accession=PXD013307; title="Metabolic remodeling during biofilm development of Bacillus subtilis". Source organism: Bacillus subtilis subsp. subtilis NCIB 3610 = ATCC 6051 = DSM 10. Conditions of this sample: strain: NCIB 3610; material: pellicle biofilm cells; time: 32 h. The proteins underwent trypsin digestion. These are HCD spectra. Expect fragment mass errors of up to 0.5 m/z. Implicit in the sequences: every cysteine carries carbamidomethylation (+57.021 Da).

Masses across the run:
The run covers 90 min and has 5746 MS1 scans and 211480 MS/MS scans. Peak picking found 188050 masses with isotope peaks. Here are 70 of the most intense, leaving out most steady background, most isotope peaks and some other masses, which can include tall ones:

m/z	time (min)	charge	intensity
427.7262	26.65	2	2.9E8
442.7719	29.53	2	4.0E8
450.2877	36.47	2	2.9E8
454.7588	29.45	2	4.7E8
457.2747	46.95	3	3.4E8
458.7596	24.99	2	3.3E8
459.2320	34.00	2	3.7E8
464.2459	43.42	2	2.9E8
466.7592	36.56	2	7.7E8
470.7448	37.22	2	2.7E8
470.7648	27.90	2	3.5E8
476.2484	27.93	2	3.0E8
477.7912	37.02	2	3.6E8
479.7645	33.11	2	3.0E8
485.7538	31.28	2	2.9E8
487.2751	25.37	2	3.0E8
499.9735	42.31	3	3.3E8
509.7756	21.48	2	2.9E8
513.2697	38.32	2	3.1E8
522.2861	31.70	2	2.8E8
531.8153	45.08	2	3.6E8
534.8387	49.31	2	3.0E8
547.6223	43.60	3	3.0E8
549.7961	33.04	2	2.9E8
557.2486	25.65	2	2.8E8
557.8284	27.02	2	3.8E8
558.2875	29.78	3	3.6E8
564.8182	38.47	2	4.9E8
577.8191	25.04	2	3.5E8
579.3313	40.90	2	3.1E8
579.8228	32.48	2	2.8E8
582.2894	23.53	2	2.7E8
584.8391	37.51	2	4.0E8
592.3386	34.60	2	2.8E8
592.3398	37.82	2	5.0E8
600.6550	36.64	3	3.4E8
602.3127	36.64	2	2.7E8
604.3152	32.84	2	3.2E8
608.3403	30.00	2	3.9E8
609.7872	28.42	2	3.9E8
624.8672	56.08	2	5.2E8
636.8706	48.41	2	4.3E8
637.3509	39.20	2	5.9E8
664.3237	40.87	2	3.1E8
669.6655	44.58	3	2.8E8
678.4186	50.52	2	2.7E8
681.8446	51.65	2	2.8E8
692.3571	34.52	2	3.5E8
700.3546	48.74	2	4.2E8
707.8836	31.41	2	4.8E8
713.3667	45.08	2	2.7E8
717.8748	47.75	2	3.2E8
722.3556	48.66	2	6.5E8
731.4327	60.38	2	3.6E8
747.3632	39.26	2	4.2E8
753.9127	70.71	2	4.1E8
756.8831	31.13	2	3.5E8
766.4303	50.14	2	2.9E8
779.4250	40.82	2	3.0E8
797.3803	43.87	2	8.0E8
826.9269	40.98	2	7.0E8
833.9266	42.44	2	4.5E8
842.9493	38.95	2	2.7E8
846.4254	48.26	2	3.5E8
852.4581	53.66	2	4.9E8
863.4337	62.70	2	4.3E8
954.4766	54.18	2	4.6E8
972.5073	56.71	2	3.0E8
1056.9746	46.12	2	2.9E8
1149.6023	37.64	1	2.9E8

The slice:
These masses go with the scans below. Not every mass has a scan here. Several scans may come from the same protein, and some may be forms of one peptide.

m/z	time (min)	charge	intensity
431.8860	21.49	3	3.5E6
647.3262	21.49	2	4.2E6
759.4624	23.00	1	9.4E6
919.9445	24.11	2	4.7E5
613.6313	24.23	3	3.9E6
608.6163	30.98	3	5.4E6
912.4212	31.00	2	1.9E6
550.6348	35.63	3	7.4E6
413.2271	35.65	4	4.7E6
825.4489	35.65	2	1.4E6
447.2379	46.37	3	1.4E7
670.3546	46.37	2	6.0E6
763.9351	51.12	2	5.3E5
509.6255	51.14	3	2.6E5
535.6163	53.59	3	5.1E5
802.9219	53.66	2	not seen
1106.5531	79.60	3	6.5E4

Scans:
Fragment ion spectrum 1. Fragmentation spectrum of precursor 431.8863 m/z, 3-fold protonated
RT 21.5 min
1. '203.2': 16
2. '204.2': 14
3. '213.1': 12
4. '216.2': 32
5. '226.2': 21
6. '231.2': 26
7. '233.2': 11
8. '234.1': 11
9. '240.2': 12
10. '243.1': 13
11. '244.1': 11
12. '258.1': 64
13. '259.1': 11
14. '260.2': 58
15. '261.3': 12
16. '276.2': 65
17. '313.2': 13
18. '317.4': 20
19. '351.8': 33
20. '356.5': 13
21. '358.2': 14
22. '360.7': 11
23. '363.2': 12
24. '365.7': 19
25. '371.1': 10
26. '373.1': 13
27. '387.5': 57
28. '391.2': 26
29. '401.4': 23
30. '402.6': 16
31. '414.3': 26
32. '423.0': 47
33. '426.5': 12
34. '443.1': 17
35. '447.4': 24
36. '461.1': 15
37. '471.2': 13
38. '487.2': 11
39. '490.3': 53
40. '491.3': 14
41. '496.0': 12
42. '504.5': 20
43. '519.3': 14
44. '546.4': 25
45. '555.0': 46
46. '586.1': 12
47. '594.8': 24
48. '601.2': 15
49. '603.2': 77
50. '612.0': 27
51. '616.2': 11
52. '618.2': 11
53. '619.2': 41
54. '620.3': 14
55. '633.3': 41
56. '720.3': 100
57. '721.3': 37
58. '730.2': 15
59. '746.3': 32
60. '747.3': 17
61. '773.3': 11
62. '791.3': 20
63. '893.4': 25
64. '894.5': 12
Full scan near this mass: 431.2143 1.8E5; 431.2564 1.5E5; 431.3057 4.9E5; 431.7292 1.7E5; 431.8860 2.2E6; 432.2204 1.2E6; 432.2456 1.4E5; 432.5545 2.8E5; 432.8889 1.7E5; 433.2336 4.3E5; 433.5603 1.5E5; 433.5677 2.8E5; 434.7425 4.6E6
Labelled peaks: y2 +EK at 276.2, y3 +D at 391.2, y4 +K at 519.3, y4^2 at 260.2, y5 +N at 633.3, y5^2 at 317.4, y6 +L at 746.3, y7 +F at 893.4, y7^2 at 447.4, y8^2 +N at 504.5, y9^2 +T at 555.0, y10^2 +N at 612.0, y6 iso1 at 747.3, y7 iso1 at 894.5
Best candidate: ANTNFLNKDEK
P(correct): 99%
Protein: Adenosine 5'-phosphosulfate reductase 1 (cysH, P94498)

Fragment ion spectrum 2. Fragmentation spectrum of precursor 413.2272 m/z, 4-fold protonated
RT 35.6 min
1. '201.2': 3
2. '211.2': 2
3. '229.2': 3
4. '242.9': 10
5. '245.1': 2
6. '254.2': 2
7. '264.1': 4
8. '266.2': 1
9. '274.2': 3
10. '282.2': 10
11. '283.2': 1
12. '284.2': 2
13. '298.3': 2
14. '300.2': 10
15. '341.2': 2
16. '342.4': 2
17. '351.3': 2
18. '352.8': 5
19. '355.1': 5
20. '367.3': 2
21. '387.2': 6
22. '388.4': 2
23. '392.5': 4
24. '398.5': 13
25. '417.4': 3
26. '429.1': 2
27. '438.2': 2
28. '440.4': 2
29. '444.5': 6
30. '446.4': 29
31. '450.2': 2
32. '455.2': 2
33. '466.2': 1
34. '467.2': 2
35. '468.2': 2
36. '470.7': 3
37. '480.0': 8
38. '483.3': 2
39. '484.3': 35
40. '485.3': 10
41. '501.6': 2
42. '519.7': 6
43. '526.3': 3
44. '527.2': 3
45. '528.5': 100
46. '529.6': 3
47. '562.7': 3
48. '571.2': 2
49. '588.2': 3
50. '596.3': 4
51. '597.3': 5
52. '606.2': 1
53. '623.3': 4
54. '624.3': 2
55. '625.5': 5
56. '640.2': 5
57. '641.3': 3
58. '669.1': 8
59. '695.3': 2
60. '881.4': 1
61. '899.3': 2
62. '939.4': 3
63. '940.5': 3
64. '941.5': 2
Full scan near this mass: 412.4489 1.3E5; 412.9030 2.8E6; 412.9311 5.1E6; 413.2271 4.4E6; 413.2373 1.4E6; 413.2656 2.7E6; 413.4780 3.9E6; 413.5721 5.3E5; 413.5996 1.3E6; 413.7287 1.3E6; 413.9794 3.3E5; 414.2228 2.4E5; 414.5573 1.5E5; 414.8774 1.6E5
Labelled peaks: y8^2 at 480.0, y9^2 +P at 528.5, y10^3 +H at 398.5, y11^2 +G at 625.5, y12^3 +S at 446.4, y13^3 +L at 484.3, b2 +EA at 201.2, y4-18 at 483.3
Best candidate: EALSGHPAWLSGLRR
P(correct): 99%
Protein: Adenosine 5'-phosphosulfate reductase 1 (cysH, P94498)

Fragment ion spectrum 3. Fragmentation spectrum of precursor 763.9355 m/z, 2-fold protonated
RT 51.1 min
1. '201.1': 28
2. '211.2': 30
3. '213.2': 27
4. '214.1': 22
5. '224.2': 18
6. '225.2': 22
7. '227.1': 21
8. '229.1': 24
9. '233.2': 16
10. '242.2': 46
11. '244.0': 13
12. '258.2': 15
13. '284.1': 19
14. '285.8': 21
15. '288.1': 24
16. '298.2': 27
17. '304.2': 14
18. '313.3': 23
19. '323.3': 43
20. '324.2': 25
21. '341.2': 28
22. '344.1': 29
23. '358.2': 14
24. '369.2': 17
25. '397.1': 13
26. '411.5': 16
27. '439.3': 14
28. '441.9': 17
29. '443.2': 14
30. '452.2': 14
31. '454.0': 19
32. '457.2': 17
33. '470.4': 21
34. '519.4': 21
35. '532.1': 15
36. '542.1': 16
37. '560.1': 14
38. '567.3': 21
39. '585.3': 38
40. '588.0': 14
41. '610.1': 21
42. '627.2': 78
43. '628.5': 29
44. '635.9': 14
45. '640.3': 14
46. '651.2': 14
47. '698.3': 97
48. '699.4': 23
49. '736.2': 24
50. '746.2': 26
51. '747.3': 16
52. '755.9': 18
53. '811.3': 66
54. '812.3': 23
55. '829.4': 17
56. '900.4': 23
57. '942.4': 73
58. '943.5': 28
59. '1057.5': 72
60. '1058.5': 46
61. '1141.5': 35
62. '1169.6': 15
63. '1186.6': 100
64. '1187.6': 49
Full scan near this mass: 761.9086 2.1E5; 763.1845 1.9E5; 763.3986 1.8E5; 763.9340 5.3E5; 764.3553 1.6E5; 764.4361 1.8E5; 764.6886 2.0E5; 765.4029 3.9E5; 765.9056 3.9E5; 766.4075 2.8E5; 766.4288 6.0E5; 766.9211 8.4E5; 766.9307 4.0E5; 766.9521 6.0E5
Labelled peaks: y2 +ER at 304.2, y5 +PLI at 627.2, y6 +A at 698.3, y7 +L at 811.3, y8 +M at 942.4, y9 +D at 1057.5, y10 +E at 1186.6, b2 +KL at 242.2, b3 +V at 341.2, b4 +E at 470.4, b5 +D at 585.3, b7 +ML at 829.4, b8 +A at 900.4, y10-17 at 1169.6, b2-18 at 224.2, b2-17 at 225.2, b3-18 at 323.3, b4-18 at 452.2, b5-18 at 567.3, a3 at 313.3, y6 iso1 at 699.4, y7 iso1 at 812.3, y8 iso1 at 943.5, y9 iso1 at 1058.5, y10 iso1 at 1187.6
Best candidate: KLVEDMLAPLIER
P(correct): 99%
Protein: Phage-like element PBSX protein XkdF (xkdF, P54326)

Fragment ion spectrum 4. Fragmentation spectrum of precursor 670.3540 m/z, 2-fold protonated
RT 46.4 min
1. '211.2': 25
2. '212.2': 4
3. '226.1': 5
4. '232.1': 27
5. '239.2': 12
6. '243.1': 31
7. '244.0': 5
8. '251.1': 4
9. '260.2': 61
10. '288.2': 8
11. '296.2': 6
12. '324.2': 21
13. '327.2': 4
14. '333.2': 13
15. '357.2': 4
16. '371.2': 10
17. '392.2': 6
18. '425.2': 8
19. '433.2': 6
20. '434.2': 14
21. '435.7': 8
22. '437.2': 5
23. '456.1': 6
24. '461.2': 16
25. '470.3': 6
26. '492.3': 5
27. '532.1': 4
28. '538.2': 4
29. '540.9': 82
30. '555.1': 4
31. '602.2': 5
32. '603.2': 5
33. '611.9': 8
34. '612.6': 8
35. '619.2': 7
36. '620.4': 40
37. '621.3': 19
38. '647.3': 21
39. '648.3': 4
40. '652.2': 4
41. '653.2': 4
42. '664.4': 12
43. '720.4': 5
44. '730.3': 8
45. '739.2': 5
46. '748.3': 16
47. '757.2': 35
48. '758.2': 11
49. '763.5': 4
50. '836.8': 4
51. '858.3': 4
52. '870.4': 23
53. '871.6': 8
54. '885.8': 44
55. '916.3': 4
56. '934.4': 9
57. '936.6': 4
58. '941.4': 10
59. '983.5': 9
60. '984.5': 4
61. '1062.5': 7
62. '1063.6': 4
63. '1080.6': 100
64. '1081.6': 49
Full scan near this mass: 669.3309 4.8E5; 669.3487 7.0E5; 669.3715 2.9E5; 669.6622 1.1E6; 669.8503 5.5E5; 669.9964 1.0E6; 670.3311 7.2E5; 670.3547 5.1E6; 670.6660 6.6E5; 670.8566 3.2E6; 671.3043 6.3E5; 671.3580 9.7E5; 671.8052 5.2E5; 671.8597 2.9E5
Labelled peaks: y2 +WK at 333.2, y3 +T at 434.2, y4 +W at 620.4, y5 +H at 757.2, y6 +I at 870.4, y6^2 at 435.7, y7 +L at 983.5, y7^2 at 492.3, y8 +P at 1080.6, y8^2 at 540.9, b2 +VC at 260.2, b3 +P at 357.2, b4 +L at 470.3, b6 +IH at 720.4, y4-18 at 602.2, y4-17 at 603.2, y8-18 at 1062.5, a2 at 232.1, y4 iso1 at 621.3, y5 iso1 at 758.2, y6 iso1 at 871.6, y7 iso1 at 984.5, y8 iso1 at 1081.6
Best candidate: VCPLIHWTWK
P(correct): 99%
Protein: Adenosine 5'-phosphosulfate reductase 1 (cysH, P94498)

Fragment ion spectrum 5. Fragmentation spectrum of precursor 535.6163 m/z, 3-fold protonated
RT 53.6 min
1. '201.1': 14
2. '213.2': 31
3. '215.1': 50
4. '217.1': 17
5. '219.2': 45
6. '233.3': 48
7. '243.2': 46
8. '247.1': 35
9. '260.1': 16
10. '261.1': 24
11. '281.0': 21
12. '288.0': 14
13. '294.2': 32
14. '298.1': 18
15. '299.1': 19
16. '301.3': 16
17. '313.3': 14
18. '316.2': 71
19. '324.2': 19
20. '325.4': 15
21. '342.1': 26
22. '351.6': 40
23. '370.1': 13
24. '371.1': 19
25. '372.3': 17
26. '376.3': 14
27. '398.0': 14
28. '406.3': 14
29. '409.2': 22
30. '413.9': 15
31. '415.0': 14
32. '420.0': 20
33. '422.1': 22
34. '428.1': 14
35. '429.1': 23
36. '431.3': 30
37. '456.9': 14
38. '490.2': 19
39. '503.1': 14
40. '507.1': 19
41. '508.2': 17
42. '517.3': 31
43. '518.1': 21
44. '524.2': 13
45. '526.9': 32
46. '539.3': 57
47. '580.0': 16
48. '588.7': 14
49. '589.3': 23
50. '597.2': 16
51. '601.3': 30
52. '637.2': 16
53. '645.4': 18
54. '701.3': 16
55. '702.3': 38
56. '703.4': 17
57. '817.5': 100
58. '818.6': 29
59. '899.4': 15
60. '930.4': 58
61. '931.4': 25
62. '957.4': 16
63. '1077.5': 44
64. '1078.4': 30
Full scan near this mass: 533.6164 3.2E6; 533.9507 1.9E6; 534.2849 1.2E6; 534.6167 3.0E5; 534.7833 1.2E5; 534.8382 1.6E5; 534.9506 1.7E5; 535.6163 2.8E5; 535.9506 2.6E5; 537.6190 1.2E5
Labelled peaks: y2 +FK at 294.2, y3 +H at 431.3, y5 +GL at 601.3, y5^2 at 301.3, y6 +T at 702.3, y6^2 at 351.6, y7 +D at 817.5, y7^2 at 409.2, y8 +L at 930.4, y9 +F at 1077.5, y9^2 at 539.3, y10^2 +V at 589.3, y11^2 +I at 645.4, b3 +DAE at 316.2, b4 +I at 429.1, b3-18 at 298.1, a3 at 288.0, y6 iso1 at 703.4, y7 iso1 at 818.6, y8 iso1 at 931.4, y9 iso1 at 1078.4
Best candidate: DAEIVFLDTGLHFK
P(correct): 99%
Protein: Adenosine 5'-phosphosulfate reductase 1 (cysH, P94498)

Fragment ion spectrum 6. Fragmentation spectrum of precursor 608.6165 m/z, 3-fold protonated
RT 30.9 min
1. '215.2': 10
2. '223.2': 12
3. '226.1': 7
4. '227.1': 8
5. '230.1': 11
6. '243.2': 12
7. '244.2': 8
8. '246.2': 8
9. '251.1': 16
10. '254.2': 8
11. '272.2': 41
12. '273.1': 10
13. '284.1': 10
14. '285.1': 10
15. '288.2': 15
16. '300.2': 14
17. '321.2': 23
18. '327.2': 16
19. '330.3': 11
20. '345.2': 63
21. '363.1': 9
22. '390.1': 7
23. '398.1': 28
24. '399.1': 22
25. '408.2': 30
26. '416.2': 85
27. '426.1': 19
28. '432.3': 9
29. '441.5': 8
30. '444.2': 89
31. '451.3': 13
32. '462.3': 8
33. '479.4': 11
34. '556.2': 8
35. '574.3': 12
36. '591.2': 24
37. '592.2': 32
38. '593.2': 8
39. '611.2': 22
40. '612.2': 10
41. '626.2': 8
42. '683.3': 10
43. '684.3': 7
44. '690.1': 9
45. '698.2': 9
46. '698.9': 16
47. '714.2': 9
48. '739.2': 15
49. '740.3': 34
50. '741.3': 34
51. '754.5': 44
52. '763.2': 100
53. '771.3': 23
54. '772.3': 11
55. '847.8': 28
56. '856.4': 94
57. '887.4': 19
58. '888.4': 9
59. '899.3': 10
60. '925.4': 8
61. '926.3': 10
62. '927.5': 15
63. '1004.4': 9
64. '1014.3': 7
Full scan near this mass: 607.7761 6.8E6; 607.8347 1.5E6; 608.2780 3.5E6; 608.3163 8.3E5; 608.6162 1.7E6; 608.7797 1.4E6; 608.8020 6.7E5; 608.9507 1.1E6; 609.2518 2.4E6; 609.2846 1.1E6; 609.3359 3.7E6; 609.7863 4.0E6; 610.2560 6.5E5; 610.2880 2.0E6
Labelled peaks: y2 +LR at 288.2, y3 +Y at 451.3, y3^2 at 226.1, y4 +C at 611.2, y5 +C at 771.3, y6 +Q at 899.3, y8^2 +PN at 556.2, y11^2 +ERE at 763.2, b2 +LW at 300.2, b5 +ERE at 714.2, b7 +PN at 925.4, a2 at 272.2, y4 iso1 at 612.2, y5 iso1 at 772.3
Best candidate: LWEREPNQCCYLR
P(correct): 99%
Protein: Adenosine 5'-phosphosulfate reductase 1 (cysH, P94498)

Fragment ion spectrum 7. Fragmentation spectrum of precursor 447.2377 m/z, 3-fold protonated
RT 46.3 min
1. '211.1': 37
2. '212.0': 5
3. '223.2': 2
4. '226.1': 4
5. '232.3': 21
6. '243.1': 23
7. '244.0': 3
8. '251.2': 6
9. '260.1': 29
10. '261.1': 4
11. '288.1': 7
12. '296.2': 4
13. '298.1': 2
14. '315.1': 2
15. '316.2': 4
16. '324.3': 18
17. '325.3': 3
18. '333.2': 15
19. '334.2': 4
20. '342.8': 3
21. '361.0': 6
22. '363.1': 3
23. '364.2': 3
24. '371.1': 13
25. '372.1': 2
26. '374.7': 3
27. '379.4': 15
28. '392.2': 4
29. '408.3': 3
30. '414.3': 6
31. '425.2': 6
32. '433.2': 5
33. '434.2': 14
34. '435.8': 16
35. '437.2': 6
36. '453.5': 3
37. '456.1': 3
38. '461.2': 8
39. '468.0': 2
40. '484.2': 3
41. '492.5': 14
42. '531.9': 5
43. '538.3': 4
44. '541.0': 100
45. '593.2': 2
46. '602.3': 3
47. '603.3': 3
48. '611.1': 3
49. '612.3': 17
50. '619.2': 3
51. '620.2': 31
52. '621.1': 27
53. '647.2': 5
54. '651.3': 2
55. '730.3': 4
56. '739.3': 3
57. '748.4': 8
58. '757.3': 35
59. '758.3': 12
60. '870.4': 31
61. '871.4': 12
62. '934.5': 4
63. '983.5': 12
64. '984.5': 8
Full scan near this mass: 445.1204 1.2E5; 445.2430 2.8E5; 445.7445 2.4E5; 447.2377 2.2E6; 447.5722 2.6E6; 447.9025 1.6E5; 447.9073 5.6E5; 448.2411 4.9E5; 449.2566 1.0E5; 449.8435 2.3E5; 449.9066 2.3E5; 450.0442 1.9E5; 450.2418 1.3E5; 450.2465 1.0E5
Same neutral mass as scan 4, in a different charge state and at about the same time. Shared peaks include scan 4's y3, y4, y5, y6, y6^2, y7, y7^2 and y8^2.
Labelled peaks: y2 +WK at 333.2, y3 +T at 434.2, y4 +W at 620.2, y5 +H at 757.3, y5^2 at 379.4, y6 +I at 870.4, y6^2 at 435.8, y7 +L at 983.5, y7^2 at 492.5, y8^2 +P at 541.0, b2 +VC at 260.1, y2-18 at 315.1, y4-18 at 602.3, y5-18 at 739.3, b2-17 at 243.1, y9-17^2 or y9-18^2 at 612.3, y5 iso1 at 758.3, y6 iso1 at 871.4, y7 iso1 at 984.5
Best candidate: VCPLIHWTWK
P(correct): 99%
Protein: Adenosine 5'-phosphosulfate reductase 1 (cysH, P94498)

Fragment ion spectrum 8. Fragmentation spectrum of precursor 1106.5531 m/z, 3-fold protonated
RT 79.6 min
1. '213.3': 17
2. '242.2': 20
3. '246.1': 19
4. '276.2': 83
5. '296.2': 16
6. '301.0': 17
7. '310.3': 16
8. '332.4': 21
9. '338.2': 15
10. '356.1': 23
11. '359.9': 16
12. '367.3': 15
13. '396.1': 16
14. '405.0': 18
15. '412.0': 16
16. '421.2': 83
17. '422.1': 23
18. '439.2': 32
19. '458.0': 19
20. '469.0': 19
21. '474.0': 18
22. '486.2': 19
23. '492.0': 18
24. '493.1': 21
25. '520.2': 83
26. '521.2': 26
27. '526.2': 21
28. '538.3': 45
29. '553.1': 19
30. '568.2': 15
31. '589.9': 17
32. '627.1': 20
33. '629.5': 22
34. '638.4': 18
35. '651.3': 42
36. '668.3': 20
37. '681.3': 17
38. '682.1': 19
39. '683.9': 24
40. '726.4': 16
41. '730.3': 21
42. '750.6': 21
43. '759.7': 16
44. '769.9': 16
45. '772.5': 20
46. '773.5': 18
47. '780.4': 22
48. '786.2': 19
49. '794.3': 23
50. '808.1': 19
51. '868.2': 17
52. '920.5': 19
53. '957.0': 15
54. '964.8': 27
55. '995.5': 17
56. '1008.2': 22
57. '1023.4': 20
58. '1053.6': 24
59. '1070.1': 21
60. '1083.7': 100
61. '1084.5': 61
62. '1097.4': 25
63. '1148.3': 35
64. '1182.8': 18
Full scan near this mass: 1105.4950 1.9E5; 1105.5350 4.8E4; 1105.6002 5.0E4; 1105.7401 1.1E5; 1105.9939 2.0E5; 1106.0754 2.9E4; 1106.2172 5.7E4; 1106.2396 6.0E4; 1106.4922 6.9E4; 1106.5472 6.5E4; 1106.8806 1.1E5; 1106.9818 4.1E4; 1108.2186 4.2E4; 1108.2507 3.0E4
Labelled peaks: nothing assigned
Best candidate: none found

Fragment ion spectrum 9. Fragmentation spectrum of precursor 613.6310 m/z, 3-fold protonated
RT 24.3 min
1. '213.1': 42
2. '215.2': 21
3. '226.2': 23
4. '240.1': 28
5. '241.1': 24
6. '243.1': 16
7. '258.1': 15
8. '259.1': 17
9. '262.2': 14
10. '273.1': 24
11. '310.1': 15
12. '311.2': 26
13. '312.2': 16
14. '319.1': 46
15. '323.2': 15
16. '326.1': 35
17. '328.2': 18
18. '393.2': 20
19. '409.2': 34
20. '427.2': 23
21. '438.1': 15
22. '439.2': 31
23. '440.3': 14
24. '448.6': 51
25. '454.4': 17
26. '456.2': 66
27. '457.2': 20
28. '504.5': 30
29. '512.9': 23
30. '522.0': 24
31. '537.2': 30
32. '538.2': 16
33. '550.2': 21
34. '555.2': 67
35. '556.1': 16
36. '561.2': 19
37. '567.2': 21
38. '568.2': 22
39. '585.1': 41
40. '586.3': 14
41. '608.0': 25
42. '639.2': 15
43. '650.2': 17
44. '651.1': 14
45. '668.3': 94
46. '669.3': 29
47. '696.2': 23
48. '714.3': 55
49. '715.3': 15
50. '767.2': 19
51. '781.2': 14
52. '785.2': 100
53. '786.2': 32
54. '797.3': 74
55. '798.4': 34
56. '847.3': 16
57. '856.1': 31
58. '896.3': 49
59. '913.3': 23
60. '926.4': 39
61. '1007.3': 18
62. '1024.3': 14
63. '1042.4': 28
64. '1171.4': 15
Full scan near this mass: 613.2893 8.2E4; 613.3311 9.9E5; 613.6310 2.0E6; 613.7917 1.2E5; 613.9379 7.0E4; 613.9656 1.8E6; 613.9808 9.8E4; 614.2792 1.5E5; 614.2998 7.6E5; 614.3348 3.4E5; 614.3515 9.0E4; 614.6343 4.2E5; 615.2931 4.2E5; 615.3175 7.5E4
Labelled peaks: y2 +DK at 262.2, y3 +G at 319.1, y4 +H at 456.2, y5 +E at 585.1, y6 +E at 714.3, y7 +A at 785.2, y7^2 at 393.2, y8 +Q at 913.3, y9 +E at 1042.4, y10 +E at 1171.4, y15^2 at 856.1, b2 +KP at 226.2, b5 +DLT at 555.2, b6 +L at 668.3, b7 +E at 797.3, b8 +E at 926.4, y4-18 at 438.1, y5-18 at 567.2, y6-18 at 696.2, y7-18 at 767.2, y9-18 at 1024.3, b5-18 at 537.2, b6-18 at 650.2, b5 iso1 at 556.1, b6 iso1 at 669.3, y6 iso1 at 715.3, y7 iso1 at 786.2, b7 iso1 at 798.4
Best candidate: KPDLTLEEQAEEHGDK
P(correct): 99%
Protein: Adenosine 5'-phosphosulfate reductase 1 (cysH, P94498)

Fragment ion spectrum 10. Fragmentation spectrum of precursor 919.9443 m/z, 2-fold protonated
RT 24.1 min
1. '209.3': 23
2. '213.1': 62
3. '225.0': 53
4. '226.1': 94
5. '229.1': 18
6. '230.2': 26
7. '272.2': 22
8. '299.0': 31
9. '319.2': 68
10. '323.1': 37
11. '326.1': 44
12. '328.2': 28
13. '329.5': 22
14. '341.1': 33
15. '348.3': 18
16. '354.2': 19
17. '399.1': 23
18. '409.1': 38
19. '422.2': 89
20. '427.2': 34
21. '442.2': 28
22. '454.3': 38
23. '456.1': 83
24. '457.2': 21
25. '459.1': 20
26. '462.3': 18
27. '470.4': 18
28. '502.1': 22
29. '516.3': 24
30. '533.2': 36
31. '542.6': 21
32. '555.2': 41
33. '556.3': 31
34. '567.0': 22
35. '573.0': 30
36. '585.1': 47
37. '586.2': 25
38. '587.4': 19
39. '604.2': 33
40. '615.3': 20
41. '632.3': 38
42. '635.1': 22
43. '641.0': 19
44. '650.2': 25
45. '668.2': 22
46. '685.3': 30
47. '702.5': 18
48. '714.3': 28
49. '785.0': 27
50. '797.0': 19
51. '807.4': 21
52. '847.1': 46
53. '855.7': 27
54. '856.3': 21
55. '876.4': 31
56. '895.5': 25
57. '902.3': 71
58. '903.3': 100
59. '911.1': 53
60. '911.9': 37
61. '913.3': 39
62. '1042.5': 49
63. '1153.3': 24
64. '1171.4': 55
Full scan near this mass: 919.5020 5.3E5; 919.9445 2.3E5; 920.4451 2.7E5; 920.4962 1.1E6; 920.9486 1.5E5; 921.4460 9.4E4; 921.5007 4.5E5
Same neutral mass as scan 9, in a different charge state and at about the same time. Shared peaks include scan 9's b6, y3, y4, y5, y6, y8, y9 and y10.
Labelled peaks: y3 +GDK at 319.2, y4 +H at 456.1, y5 +E at 585.1, y6 +E at 714.3, y8 +QA at 913.3, y9 +E at 1042.5, y10 +E at 1171.4, y14^2 at 807.4, b2 +KP at 226.1, b3 +D at 341.1, b4 +L at 454.3, b5 +T at 555.2, b6 +L at 668.2, b3-18 at 323.1, b6-18 at 650.2, parent-18^2 at 911.1, y4 iso1 at 457.2
Best candidate: KPDLTLEEQAEEHGDK
P(correct): 99%
Protein: Adenosine 5'-phosphosulfate reductase 1 (cysH, P94498)

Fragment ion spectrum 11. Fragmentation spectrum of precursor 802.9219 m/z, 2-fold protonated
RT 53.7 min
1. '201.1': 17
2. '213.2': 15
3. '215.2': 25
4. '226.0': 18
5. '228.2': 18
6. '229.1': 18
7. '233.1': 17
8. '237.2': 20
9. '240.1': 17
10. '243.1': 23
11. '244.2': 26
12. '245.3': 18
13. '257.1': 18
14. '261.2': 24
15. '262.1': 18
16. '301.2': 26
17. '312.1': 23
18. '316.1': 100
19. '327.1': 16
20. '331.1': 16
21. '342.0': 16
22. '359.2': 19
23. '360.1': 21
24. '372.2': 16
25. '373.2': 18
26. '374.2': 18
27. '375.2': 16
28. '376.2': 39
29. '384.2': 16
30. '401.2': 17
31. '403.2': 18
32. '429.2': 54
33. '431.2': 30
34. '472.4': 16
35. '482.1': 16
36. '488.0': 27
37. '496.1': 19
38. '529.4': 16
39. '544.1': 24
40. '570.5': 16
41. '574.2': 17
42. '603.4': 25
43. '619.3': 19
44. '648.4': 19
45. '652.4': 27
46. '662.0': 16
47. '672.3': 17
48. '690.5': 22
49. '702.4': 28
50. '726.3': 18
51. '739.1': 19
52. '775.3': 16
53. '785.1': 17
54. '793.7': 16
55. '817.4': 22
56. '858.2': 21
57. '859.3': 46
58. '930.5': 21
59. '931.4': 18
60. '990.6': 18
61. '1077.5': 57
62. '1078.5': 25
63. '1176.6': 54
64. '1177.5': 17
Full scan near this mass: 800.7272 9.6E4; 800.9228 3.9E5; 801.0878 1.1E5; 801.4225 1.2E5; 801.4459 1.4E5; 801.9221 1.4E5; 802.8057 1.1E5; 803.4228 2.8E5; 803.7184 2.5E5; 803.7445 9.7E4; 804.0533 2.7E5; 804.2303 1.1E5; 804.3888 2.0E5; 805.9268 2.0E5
Same neutral mass as scan 5, in a different charge state and at about the same time. Recurring here: scan 5's b3, b4, y3, y6, y7, y8 and y9.
Labelled peaks: y3 +HFK at 431.2, y6 +TGL at 702.4, y7 +D at 817.4, y8 +L at 930.5, y9 +F at 1077.5, y10 +V at 1176.6, b3 +DAE at 316.1, b4 +I at 429.2, a4 at 401.2, y9 iso1 at 1078.5, y10 iso1 at 1177.5
Best candidate: DAEIVFLDTGLHFK
P(correct): 99%
Protein: Adenosine 5'-phosphosulfate reductase 1 (cysH, P94498)

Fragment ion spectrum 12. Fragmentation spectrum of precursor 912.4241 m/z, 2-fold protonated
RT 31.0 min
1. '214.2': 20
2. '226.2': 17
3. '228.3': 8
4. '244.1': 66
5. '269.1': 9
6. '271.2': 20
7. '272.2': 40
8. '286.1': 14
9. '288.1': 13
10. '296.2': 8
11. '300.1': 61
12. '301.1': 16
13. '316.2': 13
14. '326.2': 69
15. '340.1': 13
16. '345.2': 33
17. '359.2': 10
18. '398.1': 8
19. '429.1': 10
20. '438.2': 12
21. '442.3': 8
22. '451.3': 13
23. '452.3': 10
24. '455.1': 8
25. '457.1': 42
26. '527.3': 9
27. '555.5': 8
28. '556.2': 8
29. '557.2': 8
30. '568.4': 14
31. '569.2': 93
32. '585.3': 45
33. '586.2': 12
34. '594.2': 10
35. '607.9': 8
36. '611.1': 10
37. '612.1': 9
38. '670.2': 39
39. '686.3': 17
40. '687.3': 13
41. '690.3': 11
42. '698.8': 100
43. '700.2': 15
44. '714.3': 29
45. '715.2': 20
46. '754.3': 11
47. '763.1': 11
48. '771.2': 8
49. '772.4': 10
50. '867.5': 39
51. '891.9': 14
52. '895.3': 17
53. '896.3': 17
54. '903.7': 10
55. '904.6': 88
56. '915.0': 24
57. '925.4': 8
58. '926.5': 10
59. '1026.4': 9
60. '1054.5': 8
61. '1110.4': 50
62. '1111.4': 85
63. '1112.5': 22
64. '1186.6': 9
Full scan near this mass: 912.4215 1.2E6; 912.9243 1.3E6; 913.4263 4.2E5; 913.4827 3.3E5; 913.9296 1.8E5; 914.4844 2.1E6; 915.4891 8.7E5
The same neutral mass as scan 6, at another charge and at about the same time. Shared peaks include scan 6's b2, b5, b7, y2, y3, y4, y5 and y11^2.
Labelled peaks: y2 +LR at 288.1, y3 +Y at 451.3, y4 +C at 611.1, y5 +C at 771.2, y8 +PNQ at 1110.4, y10^2 +RE at 698.8, y11^2 +E at 763.1, b2 +LW at 300.1, b3 +E at 429.1, b4 +R at 585.3, b5 +E at 714.3, b7 +PN at 925.4, y2-17 at 271.2, y4-17 at 594.2, b4-17 at 568.4, a2 at 272.2, a4 at 557.2, a5 at 686.3, parent-18^2 at 903.7, b4 iso1 at 586.2
Best candidate: LWEREPNQCCYLR
P(correct): 99%
Protein: Adenosine 5'-phosphosulfate reductase 1 (cysH, P94498)

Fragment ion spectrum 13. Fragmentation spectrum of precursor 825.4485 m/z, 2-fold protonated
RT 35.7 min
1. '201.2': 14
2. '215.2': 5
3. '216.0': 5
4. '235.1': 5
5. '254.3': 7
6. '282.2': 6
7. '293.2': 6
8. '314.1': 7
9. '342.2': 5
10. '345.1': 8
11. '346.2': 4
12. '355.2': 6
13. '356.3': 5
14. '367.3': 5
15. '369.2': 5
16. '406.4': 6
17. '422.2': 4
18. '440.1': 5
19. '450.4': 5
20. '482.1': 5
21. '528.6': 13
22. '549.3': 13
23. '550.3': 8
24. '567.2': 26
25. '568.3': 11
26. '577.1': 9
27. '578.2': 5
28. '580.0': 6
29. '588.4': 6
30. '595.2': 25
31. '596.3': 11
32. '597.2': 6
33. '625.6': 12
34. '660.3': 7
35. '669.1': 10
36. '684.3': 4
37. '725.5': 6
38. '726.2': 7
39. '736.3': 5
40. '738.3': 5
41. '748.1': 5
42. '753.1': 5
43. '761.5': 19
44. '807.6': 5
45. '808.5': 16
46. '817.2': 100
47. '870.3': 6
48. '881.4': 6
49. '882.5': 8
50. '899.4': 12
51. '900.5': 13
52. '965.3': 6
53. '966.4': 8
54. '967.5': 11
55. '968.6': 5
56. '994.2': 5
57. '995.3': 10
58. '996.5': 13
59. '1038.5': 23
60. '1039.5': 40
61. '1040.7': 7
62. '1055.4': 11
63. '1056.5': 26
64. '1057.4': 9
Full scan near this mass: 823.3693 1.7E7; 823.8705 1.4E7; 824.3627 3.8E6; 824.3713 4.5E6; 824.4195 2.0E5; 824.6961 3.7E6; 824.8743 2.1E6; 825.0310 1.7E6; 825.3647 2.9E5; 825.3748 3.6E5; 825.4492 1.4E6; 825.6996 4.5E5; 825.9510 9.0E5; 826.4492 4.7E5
The same neutral mass as scan 2, at another charge and at about the same time. The peaks in common include that scan's b2, y9^2 and y11^2.
Labelled peaks: y5 at 588.4, y9 at 1055.4, y9^2 at 528.6, y11^2 +GH at 625.6, y12^2 +S at 669.1, y13^2 +L at 725.5, b2 +EA at 201.2, b6 at 595.2, y6-17 at 684.3, y9-17 at 1038.5, b5-18 at 440.1, b6-18 at 577.1, a6 at 567.2, parent-17^2 at 817.2, b6 iso1 at 596.3
Best candidate: EALSGHPAWLSGLRR
P(correct): 99%
Protein: Adenosine 5'-phosphosulfate reductase 1 (cysH, P94498)

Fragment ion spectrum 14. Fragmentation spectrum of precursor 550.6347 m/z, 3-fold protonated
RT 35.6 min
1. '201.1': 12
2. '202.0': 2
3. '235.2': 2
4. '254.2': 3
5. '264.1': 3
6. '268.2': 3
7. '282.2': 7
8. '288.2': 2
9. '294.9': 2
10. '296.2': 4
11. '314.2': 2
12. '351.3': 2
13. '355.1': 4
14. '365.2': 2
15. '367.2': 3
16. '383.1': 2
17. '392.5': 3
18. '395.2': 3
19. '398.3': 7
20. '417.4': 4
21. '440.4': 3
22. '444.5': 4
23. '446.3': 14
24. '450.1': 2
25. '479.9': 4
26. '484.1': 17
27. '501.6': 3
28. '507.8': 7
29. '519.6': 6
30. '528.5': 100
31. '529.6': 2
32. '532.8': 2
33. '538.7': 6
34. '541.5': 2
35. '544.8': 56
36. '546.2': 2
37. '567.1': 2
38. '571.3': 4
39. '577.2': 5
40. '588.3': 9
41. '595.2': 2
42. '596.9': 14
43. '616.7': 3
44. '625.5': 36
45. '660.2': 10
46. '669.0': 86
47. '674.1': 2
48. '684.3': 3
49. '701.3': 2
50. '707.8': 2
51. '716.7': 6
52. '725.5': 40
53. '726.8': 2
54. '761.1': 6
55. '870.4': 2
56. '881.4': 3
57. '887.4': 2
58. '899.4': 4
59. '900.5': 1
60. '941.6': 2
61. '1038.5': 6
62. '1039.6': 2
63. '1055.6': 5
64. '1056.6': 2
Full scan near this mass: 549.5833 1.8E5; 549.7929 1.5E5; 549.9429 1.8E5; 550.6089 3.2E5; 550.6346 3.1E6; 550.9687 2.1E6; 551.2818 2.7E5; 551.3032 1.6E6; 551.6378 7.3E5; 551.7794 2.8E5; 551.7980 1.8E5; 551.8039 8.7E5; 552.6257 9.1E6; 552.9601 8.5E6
The same neutral mass as scan 13, in a different charge state and at about the same time. The peaks in common include that scan's b2, y5, y9, y9^2, y11^2, y12^2 and y13^2.
Labelled peaks: y5 at 588.3, y8^2 +AWL at 479.9, y9 +P at 1055.6, y9^2 at 528.5, y10^2 +H at 596.9, y11^2 +G at 625.5, y12^2 +S at 669.0, y12^3 at 446.3, y13^2 +L at 725.5, y13^3 at 484.1, y14^2 +A at 761.1, b2 +EA at 201.1, b3-18 at 296.2, b4-18 at 383.1, b6-18 at 577.2, b13^2 or y12-18^2 at 660.2, parent-18^3 at 544.8, y9 iso1 at 1056.6
Best candidate: EALSGHPAWLSGLRR
P(correct): 99%
Protein: Adenosine 5'-phosphosulfate reductase 1 (cysH, P94498)

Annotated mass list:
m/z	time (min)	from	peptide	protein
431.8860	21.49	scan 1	ANTNFLNKDEK	cysH
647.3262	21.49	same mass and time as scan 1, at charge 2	ANTNFLNKDEK	cysH
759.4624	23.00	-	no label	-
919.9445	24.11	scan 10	KPDLTLEEQAEEHGDK	cysH
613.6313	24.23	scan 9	KPDLTLEEQAEEHGDK	cysH
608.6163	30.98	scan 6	LWEREPNQCCYLR	cysH
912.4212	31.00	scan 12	LWEREPNQCCYLR	cysH
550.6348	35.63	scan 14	EALSGHPAWLSGLRR	cysH
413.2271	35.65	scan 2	EALSGHPAWLSGLRR	cysH
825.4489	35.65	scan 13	EALSGHPAWLSGLRR	cysH
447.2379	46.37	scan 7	VCPLIHWTWK	cysH
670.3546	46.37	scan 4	VCPLIHWTWK	cysH
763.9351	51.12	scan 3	KLVEDMLAPLIER	xkdF
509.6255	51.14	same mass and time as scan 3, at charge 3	KLVEDMLAPLIER	xkdF
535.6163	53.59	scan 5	DAEIVFLDTGLHFK	cysH
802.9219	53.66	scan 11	DAEIVFLDTGLHFK	cysH
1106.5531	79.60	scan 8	no label	-

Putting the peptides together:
- Scans 1, 2, 4, 5, 6, 7, 9, 10, 11, 12, 13 and 14: 6 peptides of Adenosine 5'-phosphosulfate reductase 1 (cysH, P94498). These scans cover residues 61-74, 96-124, 131-145, 152-162 and 168-177 of its 233 residues.